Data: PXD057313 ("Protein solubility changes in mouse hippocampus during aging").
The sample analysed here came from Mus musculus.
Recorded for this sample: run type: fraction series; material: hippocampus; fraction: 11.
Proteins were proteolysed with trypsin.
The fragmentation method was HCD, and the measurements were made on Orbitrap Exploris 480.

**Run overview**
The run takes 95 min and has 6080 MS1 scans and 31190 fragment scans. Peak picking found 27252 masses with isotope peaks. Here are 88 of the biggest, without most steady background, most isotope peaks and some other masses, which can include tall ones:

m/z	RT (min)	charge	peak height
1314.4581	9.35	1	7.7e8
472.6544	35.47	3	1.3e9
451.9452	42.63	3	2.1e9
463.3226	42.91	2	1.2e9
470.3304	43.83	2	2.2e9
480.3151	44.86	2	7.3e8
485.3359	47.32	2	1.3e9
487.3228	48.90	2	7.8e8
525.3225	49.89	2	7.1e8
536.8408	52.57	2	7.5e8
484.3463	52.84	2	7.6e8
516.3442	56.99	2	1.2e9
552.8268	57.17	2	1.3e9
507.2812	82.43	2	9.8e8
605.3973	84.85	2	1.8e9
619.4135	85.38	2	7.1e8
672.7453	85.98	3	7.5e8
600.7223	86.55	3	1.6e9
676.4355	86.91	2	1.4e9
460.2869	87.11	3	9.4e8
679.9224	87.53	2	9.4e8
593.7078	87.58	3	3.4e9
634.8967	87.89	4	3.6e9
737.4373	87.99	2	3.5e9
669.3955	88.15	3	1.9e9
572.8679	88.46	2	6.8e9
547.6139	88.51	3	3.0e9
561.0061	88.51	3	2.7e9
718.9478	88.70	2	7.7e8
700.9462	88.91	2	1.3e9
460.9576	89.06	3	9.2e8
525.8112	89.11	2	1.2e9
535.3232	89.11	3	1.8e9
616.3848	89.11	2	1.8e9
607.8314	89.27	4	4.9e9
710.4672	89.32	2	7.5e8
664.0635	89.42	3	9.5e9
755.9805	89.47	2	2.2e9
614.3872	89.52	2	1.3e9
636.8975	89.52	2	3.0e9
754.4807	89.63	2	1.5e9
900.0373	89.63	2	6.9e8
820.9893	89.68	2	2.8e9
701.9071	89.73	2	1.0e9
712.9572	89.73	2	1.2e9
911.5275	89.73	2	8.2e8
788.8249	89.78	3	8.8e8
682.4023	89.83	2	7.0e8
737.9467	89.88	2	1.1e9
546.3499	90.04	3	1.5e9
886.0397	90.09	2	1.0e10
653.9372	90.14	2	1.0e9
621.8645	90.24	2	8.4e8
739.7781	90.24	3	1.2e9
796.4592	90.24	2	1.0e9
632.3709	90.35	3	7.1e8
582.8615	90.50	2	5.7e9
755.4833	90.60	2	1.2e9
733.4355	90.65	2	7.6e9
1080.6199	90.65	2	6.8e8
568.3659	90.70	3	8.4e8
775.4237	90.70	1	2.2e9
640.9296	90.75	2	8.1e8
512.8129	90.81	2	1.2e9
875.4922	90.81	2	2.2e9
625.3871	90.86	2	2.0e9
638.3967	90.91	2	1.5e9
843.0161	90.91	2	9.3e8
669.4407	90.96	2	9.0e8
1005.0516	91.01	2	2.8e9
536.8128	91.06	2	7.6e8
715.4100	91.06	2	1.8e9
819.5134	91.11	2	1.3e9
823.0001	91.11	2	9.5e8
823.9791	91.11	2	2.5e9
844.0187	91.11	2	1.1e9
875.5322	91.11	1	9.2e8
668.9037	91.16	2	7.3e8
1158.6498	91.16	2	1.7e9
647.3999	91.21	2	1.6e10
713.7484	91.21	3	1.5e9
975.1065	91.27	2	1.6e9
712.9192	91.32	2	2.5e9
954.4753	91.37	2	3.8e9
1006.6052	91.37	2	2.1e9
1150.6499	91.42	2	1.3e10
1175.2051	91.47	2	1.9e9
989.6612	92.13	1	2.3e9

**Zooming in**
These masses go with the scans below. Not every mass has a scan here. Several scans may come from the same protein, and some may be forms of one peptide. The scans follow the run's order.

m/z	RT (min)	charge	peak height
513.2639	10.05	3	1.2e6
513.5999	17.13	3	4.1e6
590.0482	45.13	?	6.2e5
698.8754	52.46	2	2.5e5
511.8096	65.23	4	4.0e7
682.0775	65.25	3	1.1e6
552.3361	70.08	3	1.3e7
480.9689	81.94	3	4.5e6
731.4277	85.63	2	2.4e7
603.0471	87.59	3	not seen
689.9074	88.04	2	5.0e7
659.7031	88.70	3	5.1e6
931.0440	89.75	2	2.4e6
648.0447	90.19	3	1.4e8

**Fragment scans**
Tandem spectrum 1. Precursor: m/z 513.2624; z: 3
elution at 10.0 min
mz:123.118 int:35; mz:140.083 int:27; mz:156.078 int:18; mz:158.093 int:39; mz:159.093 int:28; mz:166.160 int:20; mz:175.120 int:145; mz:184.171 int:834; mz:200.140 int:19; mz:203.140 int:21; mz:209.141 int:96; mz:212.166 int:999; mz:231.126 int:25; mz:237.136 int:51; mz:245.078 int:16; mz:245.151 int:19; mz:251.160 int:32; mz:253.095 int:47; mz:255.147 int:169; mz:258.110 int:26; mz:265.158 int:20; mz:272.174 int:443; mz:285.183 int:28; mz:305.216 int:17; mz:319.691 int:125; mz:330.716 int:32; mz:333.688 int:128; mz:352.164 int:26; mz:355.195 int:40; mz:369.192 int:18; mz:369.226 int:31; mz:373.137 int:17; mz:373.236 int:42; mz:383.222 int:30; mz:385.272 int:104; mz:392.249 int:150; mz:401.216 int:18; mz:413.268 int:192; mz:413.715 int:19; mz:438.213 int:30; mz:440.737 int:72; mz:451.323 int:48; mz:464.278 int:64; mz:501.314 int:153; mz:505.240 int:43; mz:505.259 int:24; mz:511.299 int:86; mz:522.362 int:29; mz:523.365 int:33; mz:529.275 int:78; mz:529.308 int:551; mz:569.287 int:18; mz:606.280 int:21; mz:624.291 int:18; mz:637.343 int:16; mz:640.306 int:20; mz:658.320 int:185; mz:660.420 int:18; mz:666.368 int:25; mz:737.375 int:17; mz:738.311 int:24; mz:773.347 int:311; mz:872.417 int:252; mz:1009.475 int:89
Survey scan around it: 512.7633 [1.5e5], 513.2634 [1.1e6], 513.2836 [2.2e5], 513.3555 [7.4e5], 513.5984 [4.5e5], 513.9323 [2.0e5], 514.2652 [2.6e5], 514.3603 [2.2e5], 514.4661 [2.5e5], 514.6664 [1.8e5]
Putative peptide: [+304.2071]-SHHVDEQEPR - high
Ion assignments: 175.120 y1, 272.174 y2, 401.216 y3, 529.275 y4, 658.320 y5, 773.347 y6, 872.417 y7, 1009.475 y8, 505.240 y8 2+, 392.249 b1, 529.308 b2, 265.158 b2 2+, 666.368 b3, 333.688 b3 2+, 383.222 b4 2+, 440.737 b5 2+, 505.259 b6 2+, 569.287 b7 2+, 158.093 y1-NH3, 255.147 y2-NH3, 640.306 y5-H2O, 511.299 b2-H2O, 501.314 a2, 209.141 int HV-CO, 237.136 int HV, 245.078 int DE, 258.110 int EQ, 352.164 int HVD, 373.137 int DEQ, 305.216 cleaved tag

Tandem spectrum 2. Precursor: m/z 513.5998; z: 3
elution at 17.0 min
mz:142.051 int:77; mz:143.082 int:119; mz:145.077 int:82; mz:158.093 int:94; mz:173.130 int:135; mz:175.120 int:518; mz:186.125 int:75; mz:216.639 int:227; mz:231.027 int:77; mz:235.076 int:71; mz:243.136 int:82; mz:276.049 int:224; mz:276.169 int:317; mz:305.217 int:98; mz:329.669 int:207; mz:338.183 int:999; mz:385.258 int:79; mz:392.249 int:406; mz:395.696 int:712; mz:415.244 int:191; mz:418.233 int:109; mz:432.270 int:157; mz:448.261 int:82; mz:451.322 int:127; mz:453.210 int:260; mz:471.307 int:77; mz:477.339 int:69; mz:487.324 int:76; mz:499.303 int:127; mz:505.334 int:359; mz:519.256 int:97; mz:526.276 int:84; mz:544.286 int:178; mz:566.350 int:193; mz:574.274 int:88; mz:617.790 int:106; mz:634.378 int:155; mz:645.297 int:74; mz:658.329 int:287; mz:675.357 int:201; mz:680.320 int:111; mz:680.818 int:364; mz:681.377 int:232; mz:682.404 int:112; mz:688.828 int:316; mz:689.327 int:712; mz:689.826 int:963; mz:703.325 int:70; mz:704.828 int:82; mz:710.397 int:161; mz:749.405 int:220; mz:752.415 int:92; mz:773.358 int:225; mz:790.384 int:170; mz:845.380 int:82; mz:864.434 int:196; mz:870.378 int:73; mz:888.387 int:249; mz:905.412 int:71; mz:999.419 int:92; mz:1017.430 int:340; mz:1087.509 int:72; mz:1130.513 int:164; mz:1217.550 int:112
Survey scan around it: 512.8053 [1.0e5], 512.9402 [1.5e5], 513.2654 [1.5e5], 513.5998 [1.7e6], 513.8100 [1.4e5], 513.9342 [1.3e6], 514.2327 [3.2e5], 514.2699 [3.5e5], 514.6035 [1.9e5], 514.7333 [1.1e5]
Putative peptide: [+304.2071]-SLEDDNERTR - high
Ion assignments: 175.120 y1, 276.169 y2, 432.270 y3, 216.639 y3 2+, 675.357 y5, 338.183 y5 2+, 790.384 y6, 395.696 y6 2+, 905.412 y7, 453.210 y7 2+, 574.274 y9 2+, 392.249 b1, 505.334 b2, 634.378 b3, 749.405 b4, 864.434 b5, 158.093 y1-NH3, 415.244 y3-NH3, 544.286 y4-NH3, 658.329 y5-NH3, 329.669 y5-NH3 2+, 773.358 y6-NH3, 888.387 y7-NH3, 1017.430 y8-NH3, 1130.513 y9-NH3, 487.324 b2-H2O, 477.339 a2, 243.136 int LE, 305.217 cleaved tag

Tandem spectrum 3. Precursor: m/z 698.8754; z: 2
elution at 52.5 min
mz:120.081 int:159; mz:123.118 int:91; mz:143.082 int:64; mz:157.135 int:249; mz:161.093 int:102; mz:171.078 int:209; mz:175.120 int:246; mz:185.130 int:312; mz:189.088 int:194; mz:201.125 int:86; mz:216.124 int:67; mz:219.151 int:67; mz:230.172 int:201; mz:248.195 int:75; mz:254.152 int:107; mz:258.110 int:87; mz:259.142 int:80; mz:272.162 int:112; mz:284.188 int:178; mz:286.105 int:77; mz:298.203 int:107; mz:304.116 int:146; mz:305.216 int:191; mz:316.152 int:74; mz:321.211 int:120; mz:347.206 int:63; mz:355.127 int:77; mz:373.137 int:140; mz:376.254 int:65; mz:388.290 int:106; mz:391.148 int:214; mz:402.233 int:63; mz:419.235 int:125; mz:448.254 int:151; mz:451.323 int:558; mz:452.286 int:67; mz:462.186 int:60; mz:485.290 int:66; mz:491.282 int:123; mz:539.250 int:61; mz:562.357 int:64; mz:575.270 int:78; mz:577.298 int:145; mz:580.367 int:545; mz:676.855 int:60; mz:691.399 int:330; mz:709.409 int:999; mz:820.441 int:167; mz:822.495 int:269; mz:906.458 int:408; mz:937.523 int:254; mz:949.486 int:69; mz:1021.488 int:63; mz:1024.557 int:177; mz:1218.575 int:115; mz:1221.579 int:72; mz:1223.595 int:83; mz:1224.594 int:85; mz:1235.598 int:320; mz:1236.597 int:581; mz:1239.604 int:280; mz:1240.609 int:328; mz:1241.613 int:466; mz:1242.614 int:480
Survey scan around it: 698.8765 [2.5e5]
Putative peptide: [+304.2071]-ADSIEETATR - fairly high
Ion assignments: 175.120 y1, 347.206 y3, 448.254 y4, 577.298 y5, 906.458 y8, 1021.488 y9, 376.254 b1, 491.282 b2, 691.399 b4, 820.441 b5, 949.486 b6, 259.142 y2-NH3, 305.216 cleaved tag

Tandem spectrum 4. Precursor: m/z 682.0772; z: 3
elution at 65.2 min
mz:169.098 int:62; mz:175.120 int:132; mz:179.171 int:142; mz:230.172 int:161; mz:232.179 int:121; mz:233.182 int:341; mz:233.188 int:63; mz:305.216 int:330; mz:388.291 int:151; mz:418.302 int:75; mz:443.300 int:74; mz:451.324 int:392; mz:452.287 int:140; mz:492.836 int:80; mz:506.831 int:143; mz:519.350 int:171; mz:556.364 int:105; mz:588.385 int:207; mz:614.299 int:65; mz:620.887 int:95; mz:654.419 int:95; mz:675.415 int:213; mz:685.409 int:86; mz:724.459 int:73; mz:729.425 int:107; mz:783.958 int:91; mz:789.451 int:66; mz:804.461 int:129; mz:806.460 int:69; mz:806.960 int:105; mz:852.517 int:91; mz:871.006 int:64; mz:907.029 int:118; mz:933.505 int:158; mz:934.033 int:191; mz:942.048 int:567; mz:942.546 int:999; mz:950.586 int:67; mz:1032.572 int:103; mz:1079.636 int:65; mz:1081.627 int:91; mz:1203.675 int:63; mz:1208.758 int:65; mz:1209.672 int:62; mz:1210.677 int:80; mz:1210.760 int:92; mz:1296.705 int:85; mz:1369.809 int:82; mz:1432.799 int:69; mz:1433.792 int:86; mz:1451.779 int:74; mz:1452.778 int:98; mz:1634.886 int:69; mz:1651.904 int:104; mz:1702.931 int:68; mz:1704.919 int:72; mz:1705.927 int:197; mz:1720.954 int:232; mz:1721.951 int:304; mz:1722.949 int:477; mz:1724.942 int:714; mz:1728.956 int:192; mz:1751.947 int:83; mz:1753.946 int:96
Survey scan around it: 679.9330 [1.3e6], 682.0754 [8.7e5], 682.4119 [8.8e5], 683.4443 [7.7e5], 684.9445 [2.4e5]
Putative peptide: [+304.2071]-FK[+304.2071]QVEESHK[+304.2071] - high
Ion assignments: 451.324 y1, 588.385 y2, 675.415 y3, 804.461 y4, 933.505 y5, 1032.572 y6, 452.287 b1, 506.831 b3 2+, 556.364 b4 2+, 620.887 b5 2+, 1369.809 b6, 685.409 b6 2+, 305.216 cleaved tag

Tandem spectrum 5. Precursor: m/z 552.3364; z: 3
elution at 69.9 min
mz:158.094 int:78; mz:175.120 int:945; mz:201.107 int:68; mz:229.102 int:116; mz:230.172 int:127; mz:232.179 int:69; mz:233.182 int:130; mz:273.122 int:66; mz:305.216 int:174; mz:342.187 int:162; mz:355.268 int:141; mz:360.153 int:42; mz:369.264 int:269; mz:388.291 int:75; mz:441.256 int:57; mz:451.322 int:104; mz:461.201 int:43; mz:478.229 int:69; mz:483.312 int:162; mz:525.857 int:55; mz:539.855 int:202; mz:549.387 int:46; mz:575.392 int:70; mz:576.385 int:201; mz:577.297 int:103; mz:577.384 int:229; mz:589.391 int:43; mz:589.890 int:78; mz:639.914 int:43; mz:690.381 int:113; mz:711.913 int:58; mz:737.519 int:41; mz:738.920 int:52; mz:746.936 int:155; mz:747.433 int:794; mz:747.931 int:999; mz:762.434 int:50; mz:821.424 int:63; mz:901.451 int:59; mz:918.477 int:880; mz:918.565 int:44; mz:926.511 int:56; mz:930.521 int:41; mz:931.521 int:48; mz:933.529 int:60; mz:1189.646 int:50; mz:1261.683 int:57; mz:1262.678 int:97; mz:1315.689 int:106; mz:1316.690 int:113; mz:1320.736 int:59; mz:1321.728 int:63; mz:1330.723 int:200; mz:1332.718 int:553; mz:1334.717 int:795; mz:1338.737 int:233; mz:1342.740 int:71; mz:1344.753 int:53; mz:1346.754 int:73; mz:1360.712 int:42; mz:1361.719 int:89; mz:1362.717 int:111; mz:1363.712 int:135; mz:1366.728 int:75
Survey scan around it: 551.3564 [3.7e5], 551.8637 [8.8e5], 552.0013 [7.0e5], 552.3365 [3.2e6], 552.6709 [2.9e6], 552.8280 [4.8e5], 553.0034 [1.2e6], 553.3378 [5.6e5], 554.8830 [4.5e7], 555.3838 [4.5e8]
Putative peptide: [+304.2071]-K[+304.2071]PMIVTSDR - high
Ion assignments: 175.120 y1, 478.229 y4, 577.297 y5, 690.381 y6, 821.424 y7, 918.477 y8, 737.519 b1, 369.264 b1 2+, 483.312 b3 2+, 539.855 b4 2+, 589.391 b5 2+, 639.914 b6 2+, 158.094 y1-NH3, 273.122 y2-NH3, 360.153 y3-NH3, 461.201 y4-NH3, 901.451 y8-NH3, 342.187 int PMI, 441.256 int PMIV, 305.216 cleaved tag

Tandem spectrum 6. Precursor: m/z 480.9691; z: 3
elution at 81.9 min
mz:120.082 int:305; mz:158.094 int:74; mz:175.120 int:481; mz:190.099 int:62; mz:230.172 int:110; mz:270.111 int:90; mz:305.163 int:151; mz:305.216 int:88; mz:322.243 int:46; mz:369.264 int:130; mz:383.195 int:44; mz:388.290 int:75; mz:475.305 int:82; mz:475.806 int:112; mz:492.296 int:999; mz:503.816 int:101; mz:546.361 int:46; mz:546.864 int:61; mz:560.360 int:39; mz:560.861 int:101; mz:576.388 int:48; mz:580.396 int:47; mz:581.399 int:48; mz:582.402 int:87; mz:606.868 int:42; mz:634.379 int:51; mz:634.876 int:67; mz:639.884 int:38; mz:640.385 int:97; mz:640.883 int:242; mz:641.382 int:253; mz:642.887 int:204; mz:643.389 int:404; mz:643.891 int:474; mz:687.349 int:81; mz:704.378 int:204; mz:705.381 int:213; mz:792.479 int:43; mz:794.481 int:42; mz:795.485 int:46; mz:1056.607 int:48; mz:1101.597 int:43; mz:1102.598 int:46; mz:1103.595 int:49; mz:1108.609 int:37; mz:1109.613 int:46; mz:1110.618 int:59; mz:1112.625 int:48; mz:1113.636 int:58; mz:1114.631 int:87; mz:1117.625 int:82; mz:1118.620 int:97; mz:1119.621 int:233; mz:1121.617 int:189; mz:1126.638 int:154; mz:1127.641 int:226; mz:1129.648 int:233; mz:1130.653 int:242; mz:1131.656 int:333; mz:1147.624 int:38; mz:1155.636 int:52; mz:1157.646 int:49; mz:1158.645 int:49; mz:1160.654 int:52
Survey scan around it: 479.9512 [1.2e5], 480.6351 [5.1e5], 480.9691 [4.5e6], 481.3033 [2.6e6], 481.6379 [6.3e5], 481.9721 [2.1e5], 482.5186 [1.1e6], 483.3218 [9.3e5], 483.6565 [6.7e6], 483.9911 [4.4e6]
Putative peptide: [+304.2071]-K[+304.2071]PDGLFR - fairly high
Ion assignments: 175.120 y1, 492.296 y4, 704.378 y6, 369.264 b1 2+, 475.305 b3 2+, 503.816 b4 2+, 560.360 b5 2+, 158.094 y1-NH3, 305.163 y2-NH3, 687.349 y6-NH3, 270.111 int PDG, 383.195 int PDGL, 120.082 imm F, 305.216 cleaved tag

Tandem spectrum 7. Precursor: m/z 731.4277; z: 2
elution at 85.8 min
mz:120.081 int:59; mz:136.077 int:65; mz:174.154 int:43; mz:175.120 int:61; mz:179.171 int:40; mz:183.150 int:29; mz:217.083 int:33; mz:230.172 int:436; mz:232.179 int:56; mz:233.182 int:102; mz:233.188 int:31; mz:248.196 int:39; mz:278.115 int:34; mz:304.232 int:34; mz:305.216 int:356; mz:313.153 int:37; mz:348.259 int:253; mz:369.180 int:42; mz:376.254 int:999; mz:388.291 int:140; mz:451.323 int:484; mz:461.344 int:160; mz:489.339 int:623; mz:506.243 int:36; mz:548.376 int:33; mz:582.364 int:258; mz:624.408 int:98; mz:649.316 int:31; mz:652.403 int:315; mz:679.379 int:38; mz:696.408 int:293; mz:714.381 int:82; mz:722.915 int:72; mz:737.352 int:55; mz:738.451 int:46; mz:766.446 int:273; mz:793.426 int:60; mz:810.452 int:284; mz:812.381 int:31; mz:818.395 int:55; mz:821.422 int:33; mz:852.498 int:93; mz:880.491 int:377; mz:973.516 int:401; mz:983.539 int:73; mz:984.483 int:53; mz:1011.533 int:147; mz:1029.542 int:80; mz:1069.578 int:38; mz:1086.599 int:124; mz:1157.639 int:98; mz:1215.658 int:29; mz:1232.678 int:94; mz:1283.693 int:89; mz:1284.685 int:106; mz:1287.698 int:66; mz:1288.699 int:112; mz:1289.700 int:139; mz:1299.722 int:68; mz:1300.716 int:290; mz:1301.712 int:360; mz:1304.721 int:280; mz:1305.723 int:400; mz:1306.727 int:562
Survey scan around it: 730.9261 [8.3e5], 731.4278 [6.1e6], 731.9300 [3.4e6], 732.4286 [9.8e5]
Putative peptide: [+304.2071]-AIYNNMK[+304.2071] - high
Ion assignments: 451.323 y1, 582.364 y2, 696.408 y3, 810.452 y4, 973.516 y5, 1086.599 y6, 376.254 b1, 489.339 b2, 652.403 b3, 766.446 b4, 880.491 b5, 1011.533 b6, 679.379 y3-NH3, 793.426 y4-NH3, 1069.578 y6-NH3, 348.259 a1, 461.344 a2, 624.408 a3, 738.451 a4, 852.498 a5, 983.539 a6, 722.915 precursor-NH3 2+, 278.115 int YN, 136.077 imm Y, 305.216 cleaved tag

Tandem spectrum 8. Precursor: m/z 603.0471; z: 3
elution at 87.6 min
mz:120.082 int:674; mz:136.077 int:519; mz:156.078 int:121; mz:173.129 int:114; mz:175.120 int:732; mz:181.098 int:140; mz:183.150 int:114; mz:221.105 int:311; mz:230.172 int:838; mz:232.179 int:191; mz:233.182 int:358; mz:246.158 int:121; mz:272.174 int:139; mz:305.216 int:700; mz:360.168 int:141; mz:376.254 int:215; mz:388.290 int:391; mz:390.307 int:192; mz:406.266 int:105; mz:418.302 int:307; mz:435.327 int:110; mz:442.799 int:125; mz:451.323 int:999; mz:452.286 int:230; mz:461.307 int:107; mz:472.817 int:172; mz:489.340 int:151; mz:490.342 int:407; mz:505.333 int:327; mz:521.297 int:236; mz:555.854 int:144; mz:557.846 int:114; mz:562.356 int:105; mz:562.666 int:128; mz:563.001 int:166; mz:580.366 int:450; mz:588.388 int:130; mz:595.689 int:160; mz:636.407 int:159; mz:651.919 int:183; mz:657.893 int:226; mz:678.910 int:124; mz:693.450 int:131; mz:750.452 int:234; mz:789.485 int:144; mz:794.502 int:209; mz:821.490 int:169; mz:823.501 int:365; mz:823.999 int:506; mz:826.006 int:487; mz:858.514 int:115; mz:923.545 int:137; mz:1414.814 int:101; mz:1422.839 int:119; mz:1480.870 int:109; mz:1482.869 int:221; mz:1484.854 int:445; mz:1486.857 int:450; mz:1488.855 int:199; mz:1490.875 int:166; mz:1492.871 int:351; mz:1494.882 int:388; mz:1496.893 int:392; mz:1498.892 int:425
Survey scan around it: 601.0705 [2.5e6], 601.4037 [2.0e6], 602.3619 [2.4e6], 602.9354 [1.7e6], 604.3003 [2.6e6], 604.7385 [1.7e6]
Putative peptide: [+304.2071]-FK[+304.2071]ETIEK[+304.2071] - high
Ion assignments: 451.323 y1, 580.366 y2, 693.450 y3, 794.502 y4, 923.545 y5, 452.286 b1, 442.799 b2 2+, 557.846 b4 2+, 678.910 b6 2+, 562.356 y2-H2O, 120.082 imm F, 305.216 cleaved tag

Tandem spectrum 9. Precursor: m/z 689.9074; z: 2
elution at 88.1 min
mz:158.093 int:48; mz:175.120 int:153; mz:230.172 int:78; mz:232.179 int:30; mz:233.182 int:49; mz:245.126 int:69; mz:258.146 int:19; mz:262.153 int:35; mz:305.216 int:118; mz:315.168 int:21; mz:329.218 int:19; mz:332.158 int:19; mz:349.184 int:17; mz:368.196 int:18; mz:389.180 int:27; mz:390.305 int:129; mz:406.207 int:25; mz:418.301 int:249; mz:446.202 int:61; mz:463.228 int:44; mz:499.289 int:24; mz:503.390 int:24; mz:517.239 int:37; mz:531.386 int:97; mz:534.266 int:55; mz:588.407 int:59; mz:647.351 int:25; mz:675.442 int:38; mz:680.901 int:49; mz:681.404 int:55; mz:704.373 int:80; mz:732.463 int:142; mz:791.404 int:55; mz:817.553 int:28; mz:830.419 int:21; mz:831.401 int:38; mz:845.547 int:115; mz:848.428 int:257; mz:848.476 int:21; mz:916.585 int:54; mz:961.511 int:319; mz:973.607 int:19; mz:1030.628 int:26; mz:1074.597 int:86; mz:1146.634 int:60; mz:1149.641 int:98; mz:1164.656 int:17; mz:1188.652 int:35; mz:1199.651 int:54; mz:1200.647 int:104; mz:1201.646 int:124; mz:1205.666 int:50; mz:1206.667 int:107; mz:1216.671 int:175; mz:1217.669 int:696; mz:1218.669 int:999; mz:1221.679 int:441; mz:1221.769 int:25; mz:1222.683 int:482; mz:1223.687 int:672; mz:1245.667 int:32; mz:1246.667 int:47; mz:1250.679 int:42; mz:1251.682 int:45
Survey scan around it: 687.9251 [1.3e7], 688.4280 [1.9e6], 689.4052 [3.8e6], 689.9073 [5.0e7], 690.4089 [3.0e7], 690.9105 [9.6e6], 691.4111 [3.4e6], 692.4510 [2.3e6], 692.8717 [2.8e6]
Putative peptide: [+304.2071]-LLGSGLAGGSSR - high
Ion assignments: 175.120 y1, 262.153 y2, 349.184 y3, 406.207 y4, 463.228 y5, 534.266 y6, 647.351 y7, 704.373 y8, 791.404 y9, 848.428 y10, 961.511 y11, 418.301 b1, 531.386 b2, 588.407 b3, 675.442 b4, 732.463 b5, 845.547 b6, 916.585 b7, 973.607 b8, 1030.628 b9, 158.093 y1-NH3, 245.126 y2-NH3, 332.158 y3-NH3, 389.180 y4-NH3, 446.202 y5-NH3, 517.239 y6-NH3, 830.419 y10-H2O, 831.401 y10-NH3, 390.305 a1, 503.390 a2, 817.553 a6, 680.901 precursor-H2O 2+, 258.146 int LGS, 315.168 int LGSG, 305.216 cleaved tag, 681.404 precursor-H2O 2+ M+1

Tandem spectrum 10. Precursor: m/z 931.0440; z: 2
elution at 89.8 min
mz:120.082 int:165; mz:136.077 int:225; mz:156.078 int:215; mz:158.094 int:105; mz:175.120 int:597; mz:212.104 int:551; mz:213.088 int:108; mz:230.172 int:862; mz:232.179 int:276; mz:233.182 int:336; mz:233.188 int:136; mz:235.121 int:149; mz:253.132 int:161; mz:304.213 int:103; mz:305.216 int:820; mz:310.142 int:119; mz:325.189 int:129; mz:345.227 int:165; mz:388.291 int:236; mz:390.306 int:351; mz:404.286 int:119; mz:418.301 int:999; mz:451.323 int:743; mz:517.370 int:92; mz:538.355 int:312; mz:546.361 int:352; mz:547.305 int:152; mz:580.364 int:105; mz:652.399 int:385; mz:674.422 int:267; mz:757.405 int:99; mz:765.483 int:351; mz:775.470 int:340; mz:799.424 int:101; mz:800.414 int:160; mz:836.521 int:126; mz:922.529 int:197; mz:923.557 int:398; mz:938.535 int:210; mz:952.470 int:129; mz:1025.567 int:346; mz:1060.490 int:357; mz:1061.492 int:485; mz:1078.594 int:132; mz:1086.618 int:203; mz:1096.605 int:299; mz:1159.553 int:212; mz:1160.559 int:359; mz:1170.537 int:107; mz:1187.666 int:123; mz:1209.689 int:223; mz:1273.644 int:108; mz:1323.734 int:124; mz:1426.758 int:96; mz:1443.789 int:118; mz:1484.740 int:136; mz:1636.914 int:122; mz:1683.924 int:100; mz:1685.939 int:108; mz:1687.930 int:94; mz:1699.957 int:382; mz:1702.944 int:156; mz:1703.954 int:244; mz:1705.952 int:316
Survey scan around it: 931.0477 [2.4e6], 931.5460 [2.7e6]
Putative peptide: [+304.2071]-LQQTYSALNSK[+304.2071] - high
Ion assignments: 451.323 y1, 538.355 y2, 652.399 y3, 765.483 y4, 836.521 y5, 923.557 y6, 1086.618 y7, 1187.666 y8, 1443.789 y10, 418.301 b1, 546.361 b2, 674.422 b3, 775.470 b4, 938.535 b5, 1025.567 b6, 1096.605 b7, 1209.689 b8, 1323.734 b9, 1426.758 y10-NH3, 1078.594 b7-H2O, 390.306 a1, 922.529 precursor-NH3 2+, 136.077 imm Y, 305.216 cleaved tag

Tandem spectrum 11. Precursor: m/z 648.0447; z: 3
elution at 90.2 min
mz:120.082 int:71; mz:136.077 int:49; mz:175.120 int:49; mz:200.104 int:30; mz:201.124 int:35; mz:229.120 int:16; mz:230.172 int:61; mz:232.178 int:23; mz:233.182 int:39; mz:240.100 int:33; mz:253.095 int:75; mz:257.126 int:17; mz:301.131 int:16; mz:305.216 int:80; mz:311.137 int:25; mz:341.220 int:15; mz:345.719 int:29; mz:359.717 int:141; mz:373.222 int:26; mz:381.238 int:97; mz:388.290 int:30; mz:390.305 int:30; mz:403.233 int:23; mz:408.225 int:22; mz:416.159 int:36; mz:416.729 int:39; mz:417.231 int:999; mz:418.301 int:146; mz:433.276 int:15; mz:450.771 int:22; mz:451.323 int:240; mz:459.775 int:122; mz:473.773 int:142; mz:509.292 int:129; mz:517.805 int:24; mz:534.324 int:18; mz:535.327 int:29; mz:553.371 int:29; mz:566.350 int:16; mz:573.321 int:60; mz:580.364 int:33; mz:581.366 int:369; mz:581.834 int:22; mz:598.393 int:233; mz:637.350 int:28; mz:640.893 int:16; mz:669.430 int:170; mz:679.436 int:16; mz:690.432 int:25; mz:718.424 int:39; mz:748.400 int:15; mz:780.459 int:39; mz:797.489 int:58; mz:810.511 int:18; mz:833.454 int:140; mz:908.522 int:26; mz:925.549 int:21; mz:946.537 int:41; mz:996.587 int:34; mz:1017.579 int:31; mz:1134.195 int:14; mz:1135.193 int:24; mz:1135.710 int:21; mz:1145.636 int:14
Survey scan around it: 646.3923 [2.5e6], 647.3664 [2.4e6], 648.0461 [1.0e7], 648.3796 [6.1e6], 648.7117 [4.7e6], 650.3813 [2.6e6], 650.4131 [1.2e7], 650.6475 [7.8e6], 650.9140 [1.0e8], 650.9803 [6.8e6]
Putative peptide: [+304.2071]-LYHDIAQQAFK[+304.2071] - high
Ion assignments: 451.323 y1, 598.393 y2, 669.430 y3, 797.489 y4, 925.549 y5, 996.587 y6, 418.301 b1, 581.366 b2, 718.424 b3, 359.717 b3 2+, 833.454 b4, 417.231 b4 2+, 946.537 b5, 473.773 b5 2+, 1017.579 b6, 509.292 b6 2+, 1145.636 b7, 573.321 b7 2+, 637.350 b8 2+, 780.459 y4-NH3, 908.522 y5-NH3, 408.225 b4-H2O 2+, 390.305 a1, 553.371 a2, 690.432 a3, 200.104 int AQ, 201.124 int DI-CO, 229.120 int DI, 253.095 int HD, 257.126 int QQ, 301.131 int YH, 416.159 int YHD, 120.082 imm F, 136.077 imm Y, 305.216 cleaved tag

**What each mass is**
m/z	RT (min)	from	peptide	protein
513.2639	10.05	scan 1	[+304.2071]-SHHVDEQEPR	Arhgap39
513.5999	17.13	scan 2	[+304.2071]-SLEDDNERTR	Erc2
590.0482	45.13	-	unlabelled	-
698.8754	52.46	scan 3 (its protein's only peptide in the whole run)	[+304.2071]-ADSIEETATR	Akap13 (rests on one peptide)
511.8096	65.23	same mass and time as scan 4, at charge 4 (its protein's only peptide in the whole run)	[+304.2071]-FK[+304.2071]QVEESHK[+304.2071]	Olfm1 (rests on one peptide)
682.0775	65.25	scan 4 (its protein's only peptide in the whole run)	[+304.2071]-FK[+304.2071]QVEESHK[+304.2071]	Olfm1 (rests on one peptide)
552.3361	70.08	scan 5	[+304.2071]-K[+304.2071]PMIVTSDR	Arhgap39
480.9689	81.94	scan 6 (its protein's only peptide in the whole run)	[+304.2071]-K[+304.2071]PDGLFR	Trmu (rests on one peptide)
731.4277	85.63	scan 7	[+304.2071]-AIYNNMK[+304.2071]	Atp2a2 (or a close relative)
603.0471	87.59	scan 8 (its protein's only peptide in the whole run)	[+304.2071]-FK[+304.2071]ETIEK[+304.2071]	Brap (rests on one peptide)
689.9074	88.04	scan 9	[+304.2071]-LLGSGLAGGSSR	Clasp1
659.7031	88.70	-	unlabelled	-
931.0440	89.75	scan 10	[+304.2071]-LQQTYSALNSK[+304.2071]	Iqgap1
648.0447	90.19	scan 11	[+304.2071]-LYHDIAQQAFK[+304.2071]	Eif3a

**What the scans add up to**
- Scans 1 and 5: 2 peptides of Rho GTPase-activating protein 39 (Arhgap39, P59281). These scans cover residues 11-20 and 722-730 of its 1107 residues.